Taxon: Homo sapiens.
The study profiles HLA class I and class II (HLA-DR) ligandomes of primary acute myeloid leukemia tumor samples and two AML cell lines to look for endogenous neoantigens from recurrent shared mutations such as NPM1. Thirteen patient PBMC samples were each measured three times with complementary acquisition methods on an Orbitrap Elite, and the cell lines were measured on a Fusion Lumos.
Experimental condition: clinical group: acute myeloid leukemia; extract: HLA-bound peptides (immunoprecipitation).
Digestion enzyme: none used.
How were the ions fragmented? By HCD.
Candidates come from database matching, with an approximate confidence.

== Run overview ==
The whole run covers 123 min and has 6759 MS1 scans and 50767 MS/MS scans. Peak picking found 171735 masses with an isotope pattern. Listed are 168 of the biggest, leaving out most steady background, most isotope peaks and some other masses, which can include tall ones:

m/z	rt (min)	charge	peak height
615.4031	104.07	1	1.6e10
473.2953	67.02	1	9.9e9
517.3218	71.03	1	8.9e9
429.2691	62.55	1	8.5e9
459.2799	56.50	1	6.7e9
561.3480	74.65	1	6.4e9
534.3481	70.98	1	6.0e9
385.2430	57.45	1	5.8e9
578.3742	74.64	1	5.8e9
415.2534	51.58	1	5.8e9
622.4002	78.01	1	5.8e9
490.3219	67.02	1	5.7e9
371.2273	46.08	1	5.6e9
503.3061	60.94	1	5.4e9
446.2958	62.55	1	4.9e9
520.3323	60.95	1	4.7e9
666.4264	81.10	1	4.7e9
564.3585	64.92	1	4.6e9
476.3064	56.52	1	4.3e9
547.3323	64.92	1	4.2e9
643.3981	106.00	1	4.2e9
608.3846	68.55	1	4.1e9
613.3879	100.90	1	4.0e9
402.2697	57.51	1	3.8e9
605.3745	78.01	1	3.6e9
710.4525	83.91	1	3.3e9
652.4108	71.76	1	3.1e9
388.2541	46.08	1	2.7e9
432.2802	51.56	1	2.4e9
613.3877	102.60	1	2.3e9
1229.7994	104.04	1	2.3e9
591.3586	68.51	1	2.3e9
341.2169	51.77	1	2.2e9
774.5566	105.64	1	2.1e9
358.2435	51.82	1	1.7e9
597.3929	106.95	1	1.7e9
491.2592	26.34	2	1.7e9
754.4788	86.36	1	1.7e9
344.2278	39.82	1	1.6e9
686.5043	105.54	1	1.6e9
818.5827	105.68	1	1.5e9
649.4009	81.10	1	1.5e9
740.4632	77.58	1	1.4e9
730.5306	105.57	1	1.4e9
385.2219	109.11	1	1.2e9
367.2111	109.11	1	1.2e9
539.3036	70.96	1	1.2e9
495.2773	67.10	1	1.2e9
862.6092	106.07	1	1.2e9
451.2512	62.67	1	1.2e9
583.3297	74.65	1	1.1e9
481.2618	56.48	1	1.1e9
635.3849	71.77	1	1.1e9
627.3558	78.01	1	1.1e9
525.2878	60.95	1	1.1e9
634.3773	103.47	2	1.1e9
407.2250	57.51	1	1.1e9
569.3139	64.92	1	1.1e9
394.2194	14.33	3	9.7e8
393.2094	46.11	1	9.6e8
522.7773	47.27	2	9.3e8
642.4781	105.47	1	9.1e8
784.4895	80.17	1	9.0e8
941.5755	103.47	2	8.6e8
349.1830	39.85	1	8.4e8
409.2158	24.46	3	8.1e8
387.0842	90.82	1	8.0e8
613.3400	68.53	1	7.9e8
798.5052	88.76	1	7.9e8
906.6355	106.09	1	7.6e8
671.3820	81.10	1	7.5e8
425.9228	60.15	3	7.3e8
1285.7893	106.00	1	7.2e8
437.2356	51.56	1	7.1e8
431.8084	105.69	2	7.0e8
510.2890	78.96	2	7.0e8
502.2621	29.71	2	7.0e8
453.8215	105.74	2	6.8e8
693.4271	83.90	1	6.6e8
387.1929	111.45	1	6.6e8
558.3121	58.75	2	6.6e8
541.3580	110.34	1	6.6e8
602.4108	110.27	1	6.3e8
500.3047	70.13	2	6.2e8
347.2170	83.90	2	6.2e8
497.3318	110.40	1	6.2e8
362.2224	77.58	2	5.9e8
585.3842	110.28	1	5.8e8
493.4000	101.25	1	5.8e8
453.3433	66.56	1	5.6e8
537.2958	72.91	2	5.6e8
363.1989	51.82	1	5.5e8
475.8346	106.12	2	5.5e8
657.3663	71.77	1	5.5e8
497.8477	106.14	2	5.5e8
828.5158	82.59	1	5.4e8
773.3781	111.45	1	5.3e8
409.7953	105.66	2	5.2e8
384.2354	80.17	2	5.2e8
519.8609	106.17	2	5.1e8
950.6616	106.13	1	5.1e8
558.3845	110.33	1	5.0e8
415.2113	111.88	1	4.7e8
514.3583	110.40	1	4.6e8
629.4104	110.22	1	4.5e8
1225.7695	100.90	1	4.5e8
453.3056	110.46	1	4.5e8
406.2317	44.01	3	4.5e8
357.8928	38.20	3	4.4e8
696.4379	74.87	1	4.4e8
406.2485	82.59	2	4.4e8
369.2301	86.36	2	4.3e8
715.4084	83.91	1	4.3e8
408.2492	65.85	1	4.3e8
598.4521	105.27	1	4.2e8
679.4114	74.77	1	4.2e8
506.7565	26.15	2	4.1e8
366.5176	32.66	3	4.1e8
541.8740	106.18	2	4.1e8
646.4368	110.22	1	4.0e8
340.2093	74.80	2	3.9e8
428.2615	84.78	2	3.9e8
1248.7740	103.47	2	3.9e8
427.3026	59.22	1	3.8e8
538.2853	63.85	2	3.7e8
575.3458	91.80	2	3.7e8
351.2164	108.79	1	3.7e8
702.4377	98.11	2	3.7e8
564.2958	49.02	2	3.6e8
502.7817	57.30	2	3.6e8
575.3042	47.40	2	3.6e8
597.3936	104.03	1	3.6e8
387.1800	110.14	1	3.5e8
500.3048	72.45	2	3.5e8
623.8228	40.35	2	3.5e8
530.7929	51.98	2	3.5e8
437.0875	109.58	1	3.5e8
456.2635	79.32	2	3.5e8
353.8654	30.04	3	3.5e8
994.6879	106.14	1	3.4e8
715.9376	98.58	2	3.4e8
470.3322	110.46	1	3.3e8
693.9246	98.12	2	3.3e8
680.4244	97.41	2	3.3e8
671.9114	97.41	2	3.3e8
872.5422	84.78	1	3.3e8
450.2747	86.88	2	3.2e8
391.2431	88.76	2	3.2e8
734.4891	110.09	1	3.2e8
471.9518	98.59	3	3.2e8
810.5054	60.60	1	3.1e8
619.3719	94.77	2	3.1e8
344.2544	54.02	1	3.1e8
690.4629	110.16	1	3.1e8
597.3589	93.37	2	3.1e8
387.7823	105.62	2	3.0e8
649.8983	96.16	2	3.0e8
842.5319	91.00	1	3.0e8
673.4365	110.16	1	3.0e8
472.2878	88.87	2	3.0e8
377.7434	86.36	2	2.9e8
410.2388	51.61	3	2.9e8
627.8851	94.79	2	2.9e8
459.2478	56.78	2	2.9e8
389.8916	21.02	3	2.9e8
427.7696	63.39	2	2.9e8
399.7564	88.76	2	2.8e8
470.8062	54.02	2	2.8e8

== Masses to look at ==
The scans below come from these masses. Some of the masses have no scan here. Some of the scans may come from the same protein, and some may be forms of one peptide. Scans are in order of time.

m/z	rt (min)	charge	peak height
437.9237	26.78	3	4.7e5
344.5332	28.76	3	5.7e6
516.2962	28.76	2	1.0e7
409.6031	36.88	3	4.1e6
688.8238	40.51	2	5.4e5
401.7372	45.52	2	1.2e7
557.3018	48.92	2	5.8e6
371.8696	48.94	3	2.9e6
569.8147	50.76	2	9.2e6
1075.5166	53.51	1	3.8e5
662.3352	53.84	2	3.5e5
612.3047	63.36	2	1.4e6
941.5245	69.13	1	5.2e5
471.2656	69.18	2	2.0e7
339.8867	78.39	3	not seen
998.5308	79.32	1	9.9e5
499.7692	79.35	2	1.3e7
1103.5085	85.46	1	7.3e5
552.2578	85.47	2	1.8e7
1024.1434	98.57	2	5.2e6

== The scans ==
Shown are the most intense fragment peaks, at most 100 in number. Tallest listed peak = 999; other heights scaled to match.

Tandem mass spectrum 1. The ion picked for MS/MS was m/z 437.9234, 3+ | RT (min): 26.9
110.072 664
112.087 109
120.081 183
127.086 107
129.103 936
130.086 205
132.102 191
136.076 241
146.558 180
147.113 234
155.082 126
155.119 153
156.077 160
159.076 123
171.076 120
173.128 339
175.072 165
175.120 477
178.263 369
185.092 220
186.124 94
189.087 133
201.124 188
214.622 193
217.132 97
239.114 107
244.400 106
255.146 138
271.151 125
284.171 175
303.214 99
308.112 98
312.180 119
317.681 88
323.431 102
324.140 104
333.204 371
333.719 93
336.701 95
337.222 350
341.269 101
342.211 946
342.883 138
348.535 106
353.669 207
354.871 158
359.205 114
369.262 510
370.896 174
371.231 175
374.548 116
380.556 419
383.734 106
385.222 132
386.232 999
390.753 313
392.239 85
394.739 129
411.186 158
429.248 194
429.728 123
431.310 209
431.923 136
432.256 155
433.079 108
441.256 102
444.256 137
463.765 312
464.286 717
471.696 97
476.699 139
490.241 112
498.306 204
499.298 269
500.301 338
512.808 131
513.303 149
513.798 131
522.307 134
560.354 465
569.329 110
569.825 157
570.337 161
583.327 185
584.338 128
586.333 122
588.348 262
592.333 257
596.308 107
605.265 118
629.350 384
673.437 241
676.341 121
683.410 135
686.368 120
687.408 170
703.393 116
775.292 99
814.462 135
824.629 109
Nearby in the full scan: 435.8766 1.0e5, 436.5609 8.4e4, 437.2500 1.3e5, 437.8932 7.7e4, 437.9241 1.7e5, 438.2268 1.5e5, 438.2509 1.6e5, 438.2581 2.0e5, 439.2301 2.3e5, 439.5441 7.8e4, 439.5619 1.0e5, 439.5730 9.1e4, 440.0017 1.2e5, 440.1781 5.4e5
Annotation:
m/z 147.113: y1 +K
m/z 284.171: y2 +H
m/z 385.222: y3 +T
m/z 498.306: y4 +L
m/z 683.410: y6 +GK
m/z 342.211: y6^2
m/z 369.262: b3 +RVL
m/z 500.301: b4 +M
m/z 629.350: b5 +E
m/z 686.368: b6 +G
m/z 814.462: b7 +K
m/z 583.327: b10^2 +LTH
m/z 129.103: y1-H2O
m/z 130.086: y1-NH3
m/z 333.204: y6-H2O^2
m/z 569.329: y10-H2O^2
m/z 569.825: y10-NH3^2
m/z 120.081: b2-NH3^2
m/z 341.269: a3
m/z 431.923: prec-H2O^3
m/z 432.256: prec-NH3^3
m/z 110.072: imm H
m/z 112.087: imm R-NH3
Proposed sequence: RVLMEGKLTHK (0.99)

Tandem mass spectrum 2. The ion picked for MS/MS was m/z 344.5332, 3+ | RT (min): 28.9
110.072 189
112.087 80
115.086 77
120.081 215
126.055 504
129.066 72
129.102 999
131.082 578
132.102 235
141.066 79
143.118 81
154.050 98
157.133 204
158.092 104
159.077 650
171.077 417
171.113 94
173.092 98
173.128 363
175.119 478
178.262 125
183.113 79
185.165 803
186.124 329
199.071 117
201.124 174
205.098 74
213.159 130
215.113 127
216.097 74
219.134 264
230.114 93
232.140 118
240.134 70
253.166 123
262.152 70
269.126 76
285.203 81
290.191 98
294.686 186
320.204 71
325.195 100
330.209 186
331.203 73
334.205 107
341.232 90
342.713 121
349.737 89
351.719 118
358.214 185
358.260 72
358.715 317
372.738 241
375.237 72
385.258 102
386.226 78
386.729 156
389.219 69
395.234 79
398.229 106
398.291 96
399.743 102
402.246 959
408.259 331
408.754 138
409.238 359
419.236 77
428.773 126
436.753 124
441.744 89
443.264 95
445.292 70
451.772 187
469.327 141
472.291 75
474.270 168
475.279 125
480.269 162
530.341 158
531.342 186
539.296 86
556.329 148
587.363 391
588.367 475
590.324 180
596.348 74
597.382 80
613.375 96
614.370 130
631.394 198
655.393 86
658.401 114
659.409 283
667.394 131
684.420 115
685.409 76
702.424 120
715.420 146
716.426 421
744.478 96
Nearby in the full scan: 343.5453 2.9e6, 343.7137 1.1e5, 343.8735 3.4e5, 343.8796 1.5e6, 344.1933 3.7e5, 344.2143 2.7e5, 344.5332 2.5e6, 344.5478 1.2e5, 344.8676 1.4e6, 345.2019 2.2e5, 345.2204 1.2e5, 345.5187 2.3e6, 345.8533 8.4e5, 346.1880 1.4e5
Annotation:
m/z 132.102: y1 +L
m/z 219.134: y2 +S
m/z 475.279: y4 +KQ
m/z 631.394: y5 +R
m/z 744.478: y6 +L
m/z 372.738: y6^2
m/z 408.259: y7^2 +A
m/z 451.772: y8^2 +S
m/z 685.409: b6
m/z 201.124: y2-H2O
m/z 613.375: y5-H2O
m/z 614.370: y5-NH3
m/z 399.743: y7-NH3^2
m/z 443.264: y8-NH3^2
m/z 199.071: b2-H2O
m/z 539.296: b5-H2O
m/z 667.394: b6-H2O
m/z 398.229: b7-H2O^2
m/z 441.744: b8-H2O^2
m/z 112.087: imm R-NH3
Proposed sequence: ESALRKQSL (0.99)

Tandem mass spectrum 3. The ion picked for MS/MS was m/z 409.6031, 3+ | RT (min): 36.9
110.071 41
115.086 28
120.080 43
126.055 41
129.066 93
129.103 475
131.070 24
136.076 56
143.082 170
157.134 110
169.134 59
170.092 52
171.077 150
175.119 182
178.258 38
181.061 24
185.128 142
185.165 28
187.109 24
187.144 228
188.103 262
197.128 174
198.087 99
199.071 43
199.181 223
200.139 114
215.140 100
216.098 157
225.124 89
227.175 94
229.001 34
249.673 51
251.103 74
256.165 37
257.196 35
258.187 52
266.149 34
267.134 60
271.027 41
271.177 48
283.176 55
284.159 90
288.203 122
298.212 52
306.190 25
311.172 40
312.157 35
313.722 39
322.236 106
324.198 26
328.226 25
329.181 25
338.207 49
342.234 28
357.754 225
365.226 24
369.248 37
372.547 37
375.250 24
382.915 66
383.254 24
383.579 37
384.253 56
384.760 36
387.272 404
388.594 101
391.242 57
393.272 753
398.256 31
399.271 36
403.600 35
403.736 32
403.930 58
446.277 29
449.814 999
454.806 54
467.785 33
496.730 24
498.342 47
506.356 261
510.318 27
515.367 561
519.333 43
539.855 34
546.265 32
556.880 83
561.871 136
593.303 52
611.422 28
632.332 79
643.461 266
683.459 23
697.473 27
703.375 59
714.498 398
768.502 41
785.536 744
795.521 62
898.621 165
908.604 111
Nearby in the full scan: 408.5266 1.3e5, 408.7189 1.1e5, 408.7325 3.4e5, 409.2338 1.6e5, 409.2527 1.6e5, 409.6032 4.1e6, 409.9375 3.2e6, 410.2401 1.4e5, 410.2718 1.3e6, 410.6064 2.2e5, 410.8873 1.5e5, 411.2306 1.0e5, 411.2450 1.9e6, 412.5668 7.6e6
Annotation:
m/z 175.119: y1 +R
m/z 288.203: y2 +L
m/z 387.272: y3 +V
m/z 515.367: y4 +K
m/z 258.187: y4^2
m/z 643.461: y5 +K
m/z 322.236: y5^2
m/z 714.498: y6 +A
m/z 357.754: y6^2
m/z 785.536: y7 +A
m/z 393.272: y7^2
m/z 898.621: y8 +I
m/z 449.814: y8^2
m/z 506.356: y9^2 +I
m/z 556.880: y10^2 +T
m/z 216.098: b2 +NT
m/z 329.181: b3 +I
m/z 271.177: y2-NH3
m/z 498.342: y4-NH3
m/z 249.673: y4-NH3^2
m/z 313.722: y5-NH3^2
m/z 697.473: y6-NH3
m/z 768.502: y7-NH3
m/z 384.760: y7-NH3^2
m/z 198.087: b2-H2O
m/z 199.071: b2-NH3
m/z 311.172: b3-H2O
m/z 312.157: b3-NH3
m/z 188.103: a2
m/z 403.600: prec-H2O^3
m/z 403.930: prec-NH3^3
m/z 115.086: internal AA-CO
m/z 143.082: internal AA
m/z 157.134: internal IA-CO
m/z 185.128: internal IA
m/z 187.144: internal TI-CO
m/z 197.128: internal TI-H2O
m/z 199.181: internal II-CO
m/z 200.139: internal AK
m/z 215.140: internal TI
m/z 227.175: internal II
m/z 256.165: internal IAA
m/z 257.196: internal KK
m/z 298.212: internal IIA
m/z 328.226: internal TII
m/z 369.248: internal IIAA
m/z 399.271: internal AAKK
Proposed sequence: NTIIAAKKVLR (0.99)

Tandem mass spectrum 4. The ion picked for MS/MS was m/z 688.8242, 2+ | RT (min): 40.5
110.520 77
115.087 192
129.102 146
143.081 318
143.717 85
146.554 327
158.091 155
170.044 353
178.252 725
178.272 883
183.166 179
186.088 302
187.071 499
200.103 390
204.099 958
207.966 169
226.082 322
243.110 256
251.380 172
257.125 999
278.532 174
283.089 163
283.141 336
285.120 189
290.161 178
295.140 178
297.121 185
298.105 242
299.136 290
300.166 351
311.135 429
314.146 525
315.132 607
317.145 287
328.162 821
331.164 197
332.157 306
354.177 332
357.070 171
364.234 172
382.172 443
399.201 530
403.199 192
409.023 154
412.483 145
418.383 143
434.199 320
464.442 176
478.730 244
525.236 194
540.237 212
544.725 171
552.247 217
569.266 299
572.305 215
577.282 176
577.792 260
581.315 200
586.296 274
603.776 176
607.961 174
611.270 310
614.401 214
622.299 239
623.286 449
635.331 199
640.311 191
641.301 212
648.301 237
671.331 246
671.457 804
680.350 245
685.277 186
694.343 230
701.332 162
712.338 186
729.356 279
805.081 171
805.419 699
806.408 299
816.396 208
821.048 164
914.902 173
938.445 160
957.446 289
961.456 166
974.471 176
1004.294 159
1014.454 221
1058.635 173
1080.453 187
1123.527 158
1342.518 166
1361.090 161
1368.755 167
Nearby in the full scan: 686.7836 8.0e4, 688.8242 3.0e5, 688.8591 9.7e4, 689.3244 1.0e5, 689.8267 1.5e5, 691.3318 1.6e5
Annotation:
m/z 204.099: y2 +NA
m/z 332.157: y3 +Q
m/z 403.199: y4 +A
m/z 648.301: y7 +SSA
m/z 143.081: b2 +AA
m/z 257.125: b3 +N
m/z 328.162: b4 +A
m/z 399.201: b5 +A
m/z 729.356: b9
m/z 816.396: b10 +S
m/z 974.471: b12 +SA
m/z 186.088: y2-H2O
m/z 187.071: y2-NH3
m/z 314.146: y3-H2O
m/z 315.132: y3-NH3
m/z 701.332: y8-H2O
m/z 311.135: b4-NH3
m/z 382.172: b5-NH3
m/z 569.266: b7-H2O
m/z 640.311: b8-H2O
m/z 641.301: b8-NH3
m/z 712.338: b9-NH3
m/z 957.446: b12-NH3
m/z 115.087: a2
m/z 300.166: a4
m/z 317.145: internal AASS
m/z 331.164: internal AAST
Proposed sequence: AANAASTAASSAAQNA (0.99)

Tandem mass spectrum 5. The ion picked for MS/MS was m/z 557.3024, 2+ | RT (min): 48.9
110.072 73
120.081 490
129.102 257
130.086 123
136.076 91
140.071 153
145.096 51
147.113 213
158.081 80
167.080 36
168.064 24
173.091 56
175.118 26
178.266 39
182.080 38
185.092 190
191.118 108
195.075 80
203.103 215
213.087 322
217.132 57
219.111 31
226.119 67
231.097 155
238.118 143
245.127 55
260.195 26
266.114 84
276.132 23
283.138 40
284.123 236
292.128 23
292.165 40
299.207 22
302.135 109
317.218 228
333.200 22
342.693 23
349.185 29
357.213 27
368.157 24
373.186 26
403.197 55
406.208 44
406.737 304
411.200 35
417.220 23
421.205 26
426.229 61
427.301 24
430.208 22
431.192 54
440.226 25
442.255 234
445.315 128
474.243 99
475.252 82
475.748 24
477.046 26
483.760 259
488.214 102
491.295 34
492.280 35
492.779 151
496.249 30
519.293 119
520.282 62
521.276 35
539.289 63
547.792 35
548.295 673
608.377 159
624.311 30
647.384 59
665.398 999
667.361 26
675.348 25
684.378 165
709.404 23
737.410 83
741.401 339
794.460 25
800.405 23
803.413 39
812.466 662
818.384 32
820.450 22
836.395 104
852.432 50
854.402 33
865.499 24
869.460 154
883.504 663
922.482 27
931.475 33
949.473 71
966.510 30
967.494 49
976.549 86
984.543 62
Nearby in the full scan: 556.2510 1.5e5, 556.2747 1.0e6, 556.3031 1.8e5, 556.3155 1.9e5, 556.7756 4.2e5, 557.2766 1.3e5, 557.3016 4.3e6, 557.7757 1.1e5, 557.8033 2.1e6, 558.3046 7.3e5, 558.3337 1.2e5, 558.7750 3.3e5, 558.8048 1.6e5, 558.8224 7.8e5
Annotation:
m/z 147.113: y1 +K
m/z 260.195: y2 +L
m/z 317.218: y3 +G
m/z 445.315: y4 +K
m/z 608.377: y5 +Y
m/z 665.398: y6 +G
m/z 333.200: y6^2
m/z 812.466: y7 +F
m/z 406.737: y7^2
m/z 883.504: y8 +A
m/z 442.255: y8^2
m/z 984.543: y9 +T
m/z 492.779: y9^2
m/z 231.097: b2 +ET
m/z 302.135: b3 +A
m/z 854.402: b8
m/z 967.494: b9 +L
m/z 129.102: y1-H2O
m/z 130.086: y1-NH3
m/z 299.207: y3-H2O
m/z 427.301: y4-H2O
m/z 213.087: b2-H2O
m/z 284.123: b3-H2O
m/z 431.192: b4-H2O
m/z 488.214: b5-H2O
m/z 836.395: b8-H2O
m/z 949.473: b9-H2O
m/z 203.103: a2
m/z 548.295: prec-H2O^2
m/z 145.096: internal TA-CO
m/z 173.091: internal TA
m/z 191.118: internal AF-CO
m/z 219.111: internal AF
m/z 276.132: internal AFG
m/z 292.165: internal YK
m/z 349.185: internal GYK
m/z 368.157: internal FGY
m/z 406.208: internal GYKG
m/z 120.081: imm F
m/z 136.076: imm Y
Proposed sequence: ETAFGYKGLK (0.99)

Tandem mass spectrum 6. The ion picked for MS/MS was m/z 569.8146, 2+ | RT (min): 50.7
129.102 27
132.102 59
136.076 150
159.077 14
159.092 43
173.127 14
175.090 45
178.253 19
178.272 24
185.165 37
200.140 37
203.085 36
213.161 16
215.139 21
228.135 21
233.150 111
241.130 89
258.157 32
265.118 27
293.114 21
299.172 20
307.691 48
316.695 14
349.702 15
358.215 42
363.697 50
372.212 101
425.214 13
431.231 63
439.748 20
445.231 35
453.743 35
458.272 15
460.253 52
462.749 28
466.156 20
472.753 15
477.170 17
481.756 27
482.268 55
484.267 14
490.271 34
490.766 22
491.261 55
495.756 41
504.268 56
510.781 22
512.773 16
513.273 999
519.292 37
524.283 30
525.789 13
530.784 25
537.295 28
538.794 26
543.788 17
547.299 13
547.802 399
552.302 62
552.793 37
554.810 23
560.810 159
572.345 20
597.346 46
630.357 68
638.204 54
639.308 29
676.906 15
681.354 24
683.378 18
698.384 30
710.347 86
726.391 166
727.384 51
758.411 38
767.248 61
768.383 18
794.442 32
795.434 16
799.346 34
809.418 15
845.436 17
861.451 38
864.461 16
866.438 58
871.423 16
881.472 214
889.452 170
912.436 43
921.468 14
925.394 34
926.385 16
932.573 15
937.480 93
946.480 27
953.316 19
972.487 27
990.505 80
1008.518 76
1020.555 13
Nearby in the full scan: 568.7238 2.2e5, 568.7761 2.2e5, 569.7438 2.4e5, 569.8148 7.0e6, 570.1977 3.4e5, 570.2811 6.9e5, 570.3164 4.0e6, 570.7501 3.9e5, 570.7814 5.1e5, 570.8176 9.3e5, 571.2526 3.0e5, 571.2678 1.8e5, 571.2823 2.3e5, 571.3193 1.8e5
Annotation: -
Proposed sequence: no peptide assigned

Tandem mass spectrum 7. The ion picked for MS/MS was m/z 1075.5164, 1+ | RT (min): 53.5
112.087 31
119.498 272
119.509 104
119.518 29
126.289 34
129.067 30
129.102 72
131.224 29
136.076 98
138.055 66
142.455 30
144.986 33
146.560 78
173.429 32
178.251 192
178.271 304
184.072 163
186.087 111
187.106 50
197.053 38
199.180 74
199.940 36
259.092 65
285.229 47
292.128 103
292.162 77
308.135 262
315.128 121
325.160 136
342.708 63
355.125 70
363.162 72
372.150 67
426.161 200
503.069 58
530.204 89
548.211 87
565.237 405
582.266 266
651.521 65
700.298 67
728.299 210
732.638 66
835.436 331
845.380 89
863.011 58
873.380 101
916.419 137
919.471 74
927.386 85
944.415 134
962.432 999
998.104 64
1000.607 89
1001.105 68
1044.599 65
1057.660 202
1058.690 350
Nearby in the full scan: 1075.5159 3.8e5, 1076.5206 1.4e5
Annotation:
m/z 835.436: y7
m/z 426.161: b4
m/z 582.266: b5 +R
m/z 873.380: b7 +YQ
m/z 944.415: b8 +A
m/z 565.237: b5-NH3
m/z 728.299: b6-NH3
m/z 927.386: b8-NH3
m/z 916.419: a8
m/z 315.128: internal EGQ
m/z 363.162: internal YQA
m/z 112.087: imm R-NH3
m/z 136.076: imm Y
Proposed sequence: (pyro)-QEGQRYQAL (0.95)

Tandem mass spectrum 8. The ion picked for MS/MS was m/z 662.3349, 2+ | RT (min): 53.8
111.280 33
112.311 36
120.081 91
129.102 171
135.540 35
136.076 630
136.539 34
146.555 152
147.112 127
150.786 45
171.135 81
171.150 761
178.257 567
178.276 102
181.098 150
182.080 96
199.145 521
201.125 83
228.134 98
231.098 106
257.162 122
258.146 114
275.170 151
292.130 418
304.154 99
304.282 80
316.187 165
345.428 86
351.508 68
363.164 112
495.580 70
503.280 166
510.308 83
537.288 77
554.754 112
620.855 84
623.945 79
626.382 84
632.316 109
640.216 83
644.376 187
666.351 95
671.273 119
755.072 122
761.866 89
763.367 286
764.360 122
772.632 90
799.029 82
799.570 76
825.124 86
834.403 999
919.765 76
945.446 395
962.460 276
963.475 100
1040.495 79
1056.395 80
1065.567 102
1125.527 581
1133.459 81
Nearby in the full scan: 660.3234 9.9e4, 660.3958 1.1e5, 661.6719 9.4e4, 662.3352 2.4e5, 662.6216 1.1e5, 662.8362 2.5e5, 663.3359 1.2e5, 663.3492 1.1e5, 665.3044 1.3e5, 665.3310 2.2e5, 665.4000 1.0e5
Annotation:
m/z 147.112: y1 +K
m/z 275.170: y2 +Q
m/z 503.280: y4 +EV
m/z 632.316: y5 +E
m/z 763.367: y6 +M
m/z 834.403: y7 +A
m/z 962.460: y8 +Q
m/z 1125.527: y9 +Y
m/z 199.145: b2 +VV
m/z 129.102: y1-H2O
m/z 257.162: y2-H2O
m/z 258.146: y2-NH3
m/z 945.446: y8-NH3
m/z 554.754: y9-NH3^2
m/z 171.150: a2
m/z 228.134: internal VQ
m/z 292.130: internal YQ
m/z 363.164: internal YQA
m/z 136.076: imm Y
Proposed sequence: VVYQAMEEVQK (0.99)

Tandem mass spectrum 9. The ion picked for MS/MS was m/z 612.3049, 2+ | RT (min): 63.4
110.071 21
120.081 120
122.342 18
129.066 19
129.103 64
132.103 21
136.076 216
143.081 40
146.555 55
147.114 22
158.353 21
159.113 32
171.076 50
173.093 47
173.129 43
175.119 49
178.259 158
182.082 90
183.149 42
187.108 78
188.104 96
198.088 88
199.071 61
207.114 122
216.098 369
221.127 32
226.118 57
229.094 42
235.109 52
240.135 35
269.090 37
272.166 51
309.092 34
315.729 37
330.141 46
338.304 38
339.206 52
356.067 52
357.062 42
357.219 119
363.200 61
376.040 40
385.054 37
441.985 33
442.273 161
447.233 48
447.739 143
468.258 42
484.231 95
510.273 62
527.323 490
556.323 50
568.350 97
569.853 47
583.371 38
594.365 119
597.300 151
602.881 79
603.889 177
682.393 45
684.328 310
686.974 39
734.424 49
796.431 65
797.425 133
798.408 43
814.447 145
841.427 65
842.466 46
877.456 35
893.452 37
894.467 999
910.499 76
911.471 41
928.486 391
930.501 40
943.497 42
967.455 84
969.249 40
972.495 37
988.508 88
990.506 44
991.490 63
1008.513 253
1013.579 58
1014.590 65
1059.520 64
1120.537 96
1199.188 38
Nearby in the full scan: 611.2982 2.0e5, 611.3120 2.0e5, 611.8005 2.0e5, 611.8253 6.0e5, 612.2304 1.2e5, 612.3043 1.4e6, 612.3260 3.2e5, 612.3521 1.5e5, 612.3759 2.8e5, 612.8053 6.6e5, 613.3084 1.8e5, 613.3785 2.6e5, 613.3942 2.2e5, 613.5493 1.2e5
Annotation:
m/z 175.119: y1 +R
m/z 363.200: y3 +ST
m/z 510.273: y4 +F
m/z 597.300: y5 +S
m/z 684.328: y6 +S
m/z 894.467: y8 +PL
m/z 447.739: y8^2
m/z 1008.513: y9 +N
m/z 216.098: b2 +NT
m/z 330.141: b3 +N
m/z 990.506: y9-H2O
m/z 991.490: y9-NH3
m/z 198.088: b2-H2O
m/z 199.071: b2-NH3
m/z 188.104: a2
m/z 120.081: imm F
Proposed sequence: NTNPLSSFSTR (0.99)

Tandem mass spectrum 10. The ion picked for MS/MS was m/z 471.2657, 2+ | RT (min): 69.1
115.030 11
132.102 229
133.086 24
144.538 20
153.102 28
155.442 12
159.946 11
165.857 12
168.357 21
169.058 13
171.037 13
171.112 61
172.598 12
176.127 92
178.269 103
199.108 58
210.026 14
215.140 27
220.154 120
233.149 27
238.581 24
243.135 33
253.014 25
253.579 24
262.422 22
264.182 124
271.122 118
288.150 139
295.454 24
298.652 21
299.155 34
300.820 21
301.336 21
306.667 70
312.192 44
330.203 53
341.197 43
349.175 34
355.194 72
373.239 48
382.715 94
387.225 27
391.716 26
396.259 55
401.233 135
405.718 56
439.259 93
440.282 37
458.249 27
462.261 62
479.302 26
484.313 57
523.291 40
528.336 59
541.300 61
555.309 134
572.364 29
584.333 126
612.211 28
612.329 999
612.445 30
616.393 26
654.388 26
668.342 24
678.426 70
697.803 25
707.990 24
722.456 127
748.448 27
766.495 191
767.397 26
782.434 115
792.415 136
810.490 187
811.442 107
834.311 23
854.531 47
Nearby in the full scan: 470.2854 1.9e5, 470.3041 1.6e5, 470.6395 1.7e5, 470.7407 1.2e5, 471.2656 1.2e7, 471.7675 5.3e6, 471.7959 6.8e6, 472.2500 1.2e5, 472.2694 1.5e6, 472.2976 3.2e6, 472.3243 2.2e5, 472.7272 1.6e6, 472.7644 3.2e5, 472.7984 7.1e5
Annotation:
m/z 132.102: y1 +L
m/z 233.149: y2 +T
m/z 330.203: y3 +P
m/z 387.225: y4 +G
m/z 541.300: y6 +PG
m/z 654.388: y7 +L
m/z 810.490: y8 +R
m/z 288.150: b2 +MR
m/z 401.233: b3 +L
m/z 555.309: b5 +PG
m/z 612.329: b6 +G
m/z 306.667: b6^2
m/z 355.194: b7^2 +P
m/z 405.718: b8^2 +T
m/z 215.140: y2-H2O
m/z 312.192: y3-H2O
m/z 523.291: y6-H2O
m/z 271.122: b2-NH3
m/z 792.415: b8-H2O
m/z 373.239: a3
m/z 584.333: a6
m/z 462.261: prec-H2O^2
m/z 171.112: internal PT-CO
m/z 199.108: internal PT
Proposed sequence: MRLPGGPTL (0.99)

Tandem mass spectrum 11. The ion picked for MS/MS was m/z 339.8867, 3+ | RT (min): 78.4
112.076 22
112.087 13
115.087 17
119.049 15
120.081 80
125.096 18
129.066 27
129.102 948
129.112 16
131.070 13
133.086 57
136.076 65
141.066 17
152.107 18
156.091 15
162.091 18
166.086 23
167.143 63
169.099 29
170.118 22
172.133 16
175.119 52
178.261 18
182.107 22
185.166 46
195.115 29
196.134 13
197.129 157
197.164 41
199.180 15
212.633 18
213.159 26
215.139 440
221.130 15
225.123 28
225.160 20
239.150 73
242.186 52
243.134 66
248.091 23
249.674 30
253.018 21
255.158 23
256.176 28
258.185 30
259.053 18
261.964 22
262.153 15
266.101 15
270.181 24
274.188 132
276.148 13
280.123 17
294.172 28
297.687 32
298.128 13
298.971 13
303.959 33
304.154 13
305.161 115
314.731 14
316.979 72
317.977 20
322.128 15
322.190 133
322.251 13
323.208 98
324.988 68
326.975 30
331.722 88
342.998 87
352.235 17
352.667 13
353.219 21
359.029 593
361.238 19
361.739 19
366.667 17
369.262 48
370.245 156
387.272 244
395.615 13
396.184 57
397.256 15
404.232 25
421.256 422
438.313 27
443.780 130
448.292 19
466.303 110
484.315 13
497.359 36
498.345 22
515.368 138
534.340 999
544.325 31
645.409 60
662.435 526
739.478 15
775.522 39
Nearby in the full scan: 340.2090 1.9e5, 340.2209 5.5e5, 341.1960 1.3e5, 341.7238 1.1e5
Annotation:
m/z 166.086: y1 +F
m/z 322.190: y2 +R
m/z 421.256: y3 +V
m/z 534.340: y4 +L
m/z 662.435: y5 +K
m/z 331.722: y5^2
m/z 775.522: y6 +L
m/z 243.134: b2 +IE
m/z 484.315: b4 +LK
m/z 305.161: y2-NH3
m/z 404.232: y3-NH3
m/z 645.409: y5-NH3
m/z 323.208: y5-NH3^2
m/z 443.780: y7-H2O^2
m/z 225.123: b2-H2O
m/z 466.303: b4-H2O
m/z 215.139: a2
m/z 185.166: internal LV-CO
m/z 213.159: internal LV
m/z 242.186: internal LK
m/z 256.176: internal VR
m/z 369.262: internal LVR
m/z 497.359: internal KLVR
m/z 112.087: imm R-NH3
m/z 120.081: imm F
m/z 129.112: imm R
Proposed sequence: IELKLVRF (0.99)

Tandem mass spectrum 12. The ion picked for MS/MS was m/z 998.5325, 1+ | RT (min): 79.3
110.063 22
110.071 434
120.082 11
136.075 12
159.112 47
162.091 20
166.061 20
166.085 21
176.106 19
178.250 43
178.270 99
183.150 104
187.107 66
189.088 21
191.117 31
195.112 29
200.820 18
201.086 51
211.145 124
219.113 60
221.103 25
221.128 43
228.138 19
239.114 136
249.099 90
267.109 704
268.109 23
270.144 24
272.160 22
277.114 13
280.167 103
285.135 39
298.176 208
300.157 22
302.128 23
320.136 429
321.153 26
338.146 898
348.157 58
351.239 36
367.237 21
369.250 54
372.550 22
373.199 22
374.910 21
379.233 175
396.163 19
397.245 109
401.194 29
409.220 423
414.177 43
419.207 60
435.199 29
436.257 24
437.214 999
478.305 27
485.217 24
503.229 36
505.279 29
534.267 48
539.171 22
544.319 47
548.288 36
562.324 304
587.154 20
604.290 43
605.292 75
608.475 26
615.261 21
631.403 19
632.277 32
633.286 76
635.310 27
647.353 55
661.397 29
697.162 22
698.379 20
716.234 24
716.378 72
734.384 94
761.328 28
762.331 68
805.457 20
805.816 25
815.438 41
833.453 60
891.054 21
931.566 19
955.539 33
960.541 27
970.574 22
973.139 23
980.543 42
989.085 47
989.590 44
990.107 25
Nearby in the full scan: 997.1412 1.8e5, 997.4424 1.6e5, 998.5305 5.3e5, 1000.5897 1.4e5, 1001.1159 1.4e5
Annotation:
m/z 166.085: y1 +F
m/z 562.324: y5
m/z 661.397: y6 +V
m/z 267.109: b2 +HE
m/z 338.146: b3 +A
m/z 437.214: b4 +V
m/z 534.267: b5 +P
m/z 647.353: b6 +L
m/z 734.384: b7 +S
m/z 833.453: b8 +V
m/z 544.319: y5-H2O
m/z 419.207: b4-H2O
m/z 716.378: b7-H2O
m/z 815.438: b8-H2O
m/z 239.114: a2
m/z 409.220: a4
m/z 805.457: a8
m/z 159.112: internal SV-CO
m/z 183.150: internal PL-CO
m/z 187.107: internal SV
m/z 201.086: internal EA
m/z 211.145: internal PL
m/z 280.167: internal PLS-H2O
m/z 298.176: internal PLS
m/z 300.157: internal EAV
m/z 397.245: internal VPLS
m/z 110.071: imm H
m/z 120.082: imm F
Proposed sequence: HEAVPLSVF (0.99)

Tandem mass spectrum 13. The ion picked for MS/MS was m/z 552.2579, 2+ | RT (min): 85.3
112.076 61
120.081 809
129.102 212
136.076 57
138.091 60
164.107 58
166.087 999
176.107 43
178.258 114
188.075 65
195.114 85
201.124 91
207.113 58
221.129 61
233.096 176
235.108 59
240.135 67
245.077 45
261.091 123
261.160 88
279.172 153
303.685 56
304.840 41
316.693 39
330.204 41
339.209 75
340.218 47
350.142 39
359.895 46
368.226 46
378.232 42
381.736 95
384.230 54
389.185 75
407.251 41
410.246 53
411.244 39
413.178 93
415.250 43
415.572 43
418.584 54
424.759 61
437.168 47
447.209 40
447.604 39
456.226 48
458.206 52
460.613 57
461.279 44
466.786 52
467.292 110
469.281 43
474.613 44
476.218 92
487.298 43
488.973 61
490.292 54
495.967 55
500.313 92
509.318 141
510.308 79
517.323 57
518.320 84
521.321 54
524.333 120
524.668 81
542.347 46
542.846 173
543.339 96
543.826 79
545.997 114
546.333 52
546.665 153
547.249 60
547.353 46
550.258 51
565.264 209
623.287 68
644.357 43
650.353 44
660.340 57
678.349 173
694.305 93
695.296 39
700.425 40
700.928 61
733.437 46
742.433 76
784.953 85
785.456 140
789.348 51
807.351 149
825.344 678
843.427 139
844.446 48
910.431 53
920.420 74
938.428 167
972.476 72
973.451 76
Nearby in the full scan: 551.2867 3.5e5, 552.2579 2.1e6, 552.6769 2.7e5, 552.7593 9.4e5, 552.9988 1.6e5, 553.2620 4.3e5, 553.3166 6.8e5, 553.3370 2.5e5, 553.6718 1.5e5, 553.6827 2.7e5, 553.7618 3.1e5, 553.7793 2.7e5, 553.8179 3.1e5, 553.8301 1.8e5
Annotation:
m/z 166.087: y1 +F
m/z 279.172: y2 +L
m/z 843.427: y7
m/z 972.476: y8 +E
m/z 261.091: b2 +ME
m/z 389.185: b3 +K
m/z 476.218: b4 +S
m/z 623.287: b5 +F
m/z 825.344: b7 +SD
m/z 413.178: b7^2
m/z 938.428: b8 +L
m/z 261.160: y2-H2O
m/z 458.206: b4-H2O
m/z 920.420: b8-H2O
m/z 233.096: a2
m/z 910.431: a8
m/z 437.168: internal SFSD
m/z 120.081: imm F
Proposed sequence: MEKSFSDLF (0.99)

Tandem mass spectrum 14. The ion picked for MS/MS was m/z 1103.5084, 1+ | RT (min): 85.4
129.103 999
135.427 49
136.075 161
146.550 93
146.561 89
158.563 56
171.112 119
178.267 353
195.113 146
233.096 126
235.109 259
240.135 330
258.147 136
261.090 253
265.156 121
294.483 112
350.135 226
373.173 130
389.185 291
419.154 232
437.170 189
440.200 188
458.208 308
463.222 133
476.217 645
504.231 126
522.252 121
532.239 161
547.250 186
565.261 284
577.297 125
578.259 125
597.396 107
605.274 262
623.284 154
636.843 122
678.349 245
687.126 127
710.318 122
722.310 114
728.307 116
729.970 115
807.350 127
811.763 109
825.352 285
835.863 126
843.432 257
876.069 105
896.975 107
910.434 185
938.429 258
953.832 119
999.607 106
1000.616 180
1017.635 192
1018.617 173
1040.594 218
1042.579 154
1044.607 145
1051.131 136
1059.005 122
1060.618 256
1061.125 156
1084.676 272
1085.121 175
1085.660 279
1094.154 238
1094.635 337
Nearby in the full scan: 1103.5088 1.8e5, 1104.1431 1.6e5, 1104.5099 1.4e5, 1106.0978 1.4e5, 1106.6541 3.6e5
Same neutral mass as scan 13, in a different charge state and at about the same time. Recurring here: scan 13's b2, b3, b4, b5, b7, b8 and y7.
Annotation:
m/z 843.432: y7
m/z 261.090: b2 +ME
m/z 389.185: b3 +K
m/z 476.217: b4 +S
m/z 623.284: b5 +F
m/z 710.318: b6 +S
m/z 825.352: b7 +D
m/z 938.429: b8 +L
m/z 463.222: y4-H2O
m/z 458.208: b4-H2O
m/z 605.274: b5-H2O
m/z 233.096: a2
m/z 910.434: a8
m/z 350.135: internal FSD
Proposed sequence: MEKSFSDLF (0.99)

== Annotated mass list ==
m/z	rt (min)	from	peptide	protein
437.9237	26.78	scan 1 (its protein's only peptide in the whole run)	RVLMEGKLTHK	NUDCD3 (rests on one peptide)
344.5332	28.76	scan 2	ESALRKQSL	TACC3
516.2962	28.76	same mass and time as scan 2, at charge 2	ESALRKQSL	TACC3
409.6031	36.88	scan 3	NTIIAAKKVLR	MTHFD2
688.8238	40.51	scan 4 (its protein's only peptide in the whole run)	AANAASTAASSAAQNA	SCAMP1 (rests on one peptide)
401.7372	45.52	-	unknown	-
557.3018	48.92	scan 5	ETAFGYKGLK	HAT1
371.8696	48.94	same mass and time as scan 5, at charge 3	ETAFGYKGLK	HAT1
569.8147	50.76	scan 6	unknown	-
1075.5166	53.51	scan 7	(pyro)-QEGQRYQAL	TACC3
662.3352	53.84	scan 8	VVYQAMEEVQK	TACC3
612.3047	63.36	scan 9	NTNPLSSFSTR	REL
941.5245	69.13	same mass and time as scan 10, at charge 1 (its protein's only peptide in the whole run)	MRLPGGPTL	PPAN (rests on one peptide)
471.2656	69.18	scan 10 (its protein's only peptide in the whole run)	MRLPGGPTL	PPAN (rests on one peptide)
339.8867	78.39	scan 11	IELKLVRF	HAT1
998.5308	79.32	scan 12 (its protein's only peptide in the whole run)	HEAVPLSVF	TPGS1 (rests on one peptide)
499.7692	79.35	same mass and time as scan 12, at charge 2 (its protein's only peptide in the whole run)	HEAVPLSVF	TPGS1 (rests on one peptide)
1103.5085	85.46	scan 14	MEKSFSDLF	TACC3
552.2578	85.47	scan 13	MEKSFSDLF	TACC3
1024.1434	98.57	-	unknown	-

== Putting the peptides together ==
- Scans 2, 7, 8, 13 and 14: 4 peptides of Transforming acidic coiled-coil-containing protein 3 (TACC3, Q9Y6A5). These scans cover residues 551-559, 682-692, 718-726 and 759-767 of its 838 residues.
- Scans 5 and 11: 2 peptides of Histone acetyltransferase type B catalytic subunit (HAT1, O14929). These scans cover residues 33-40 and 64-73 of its 419 residues.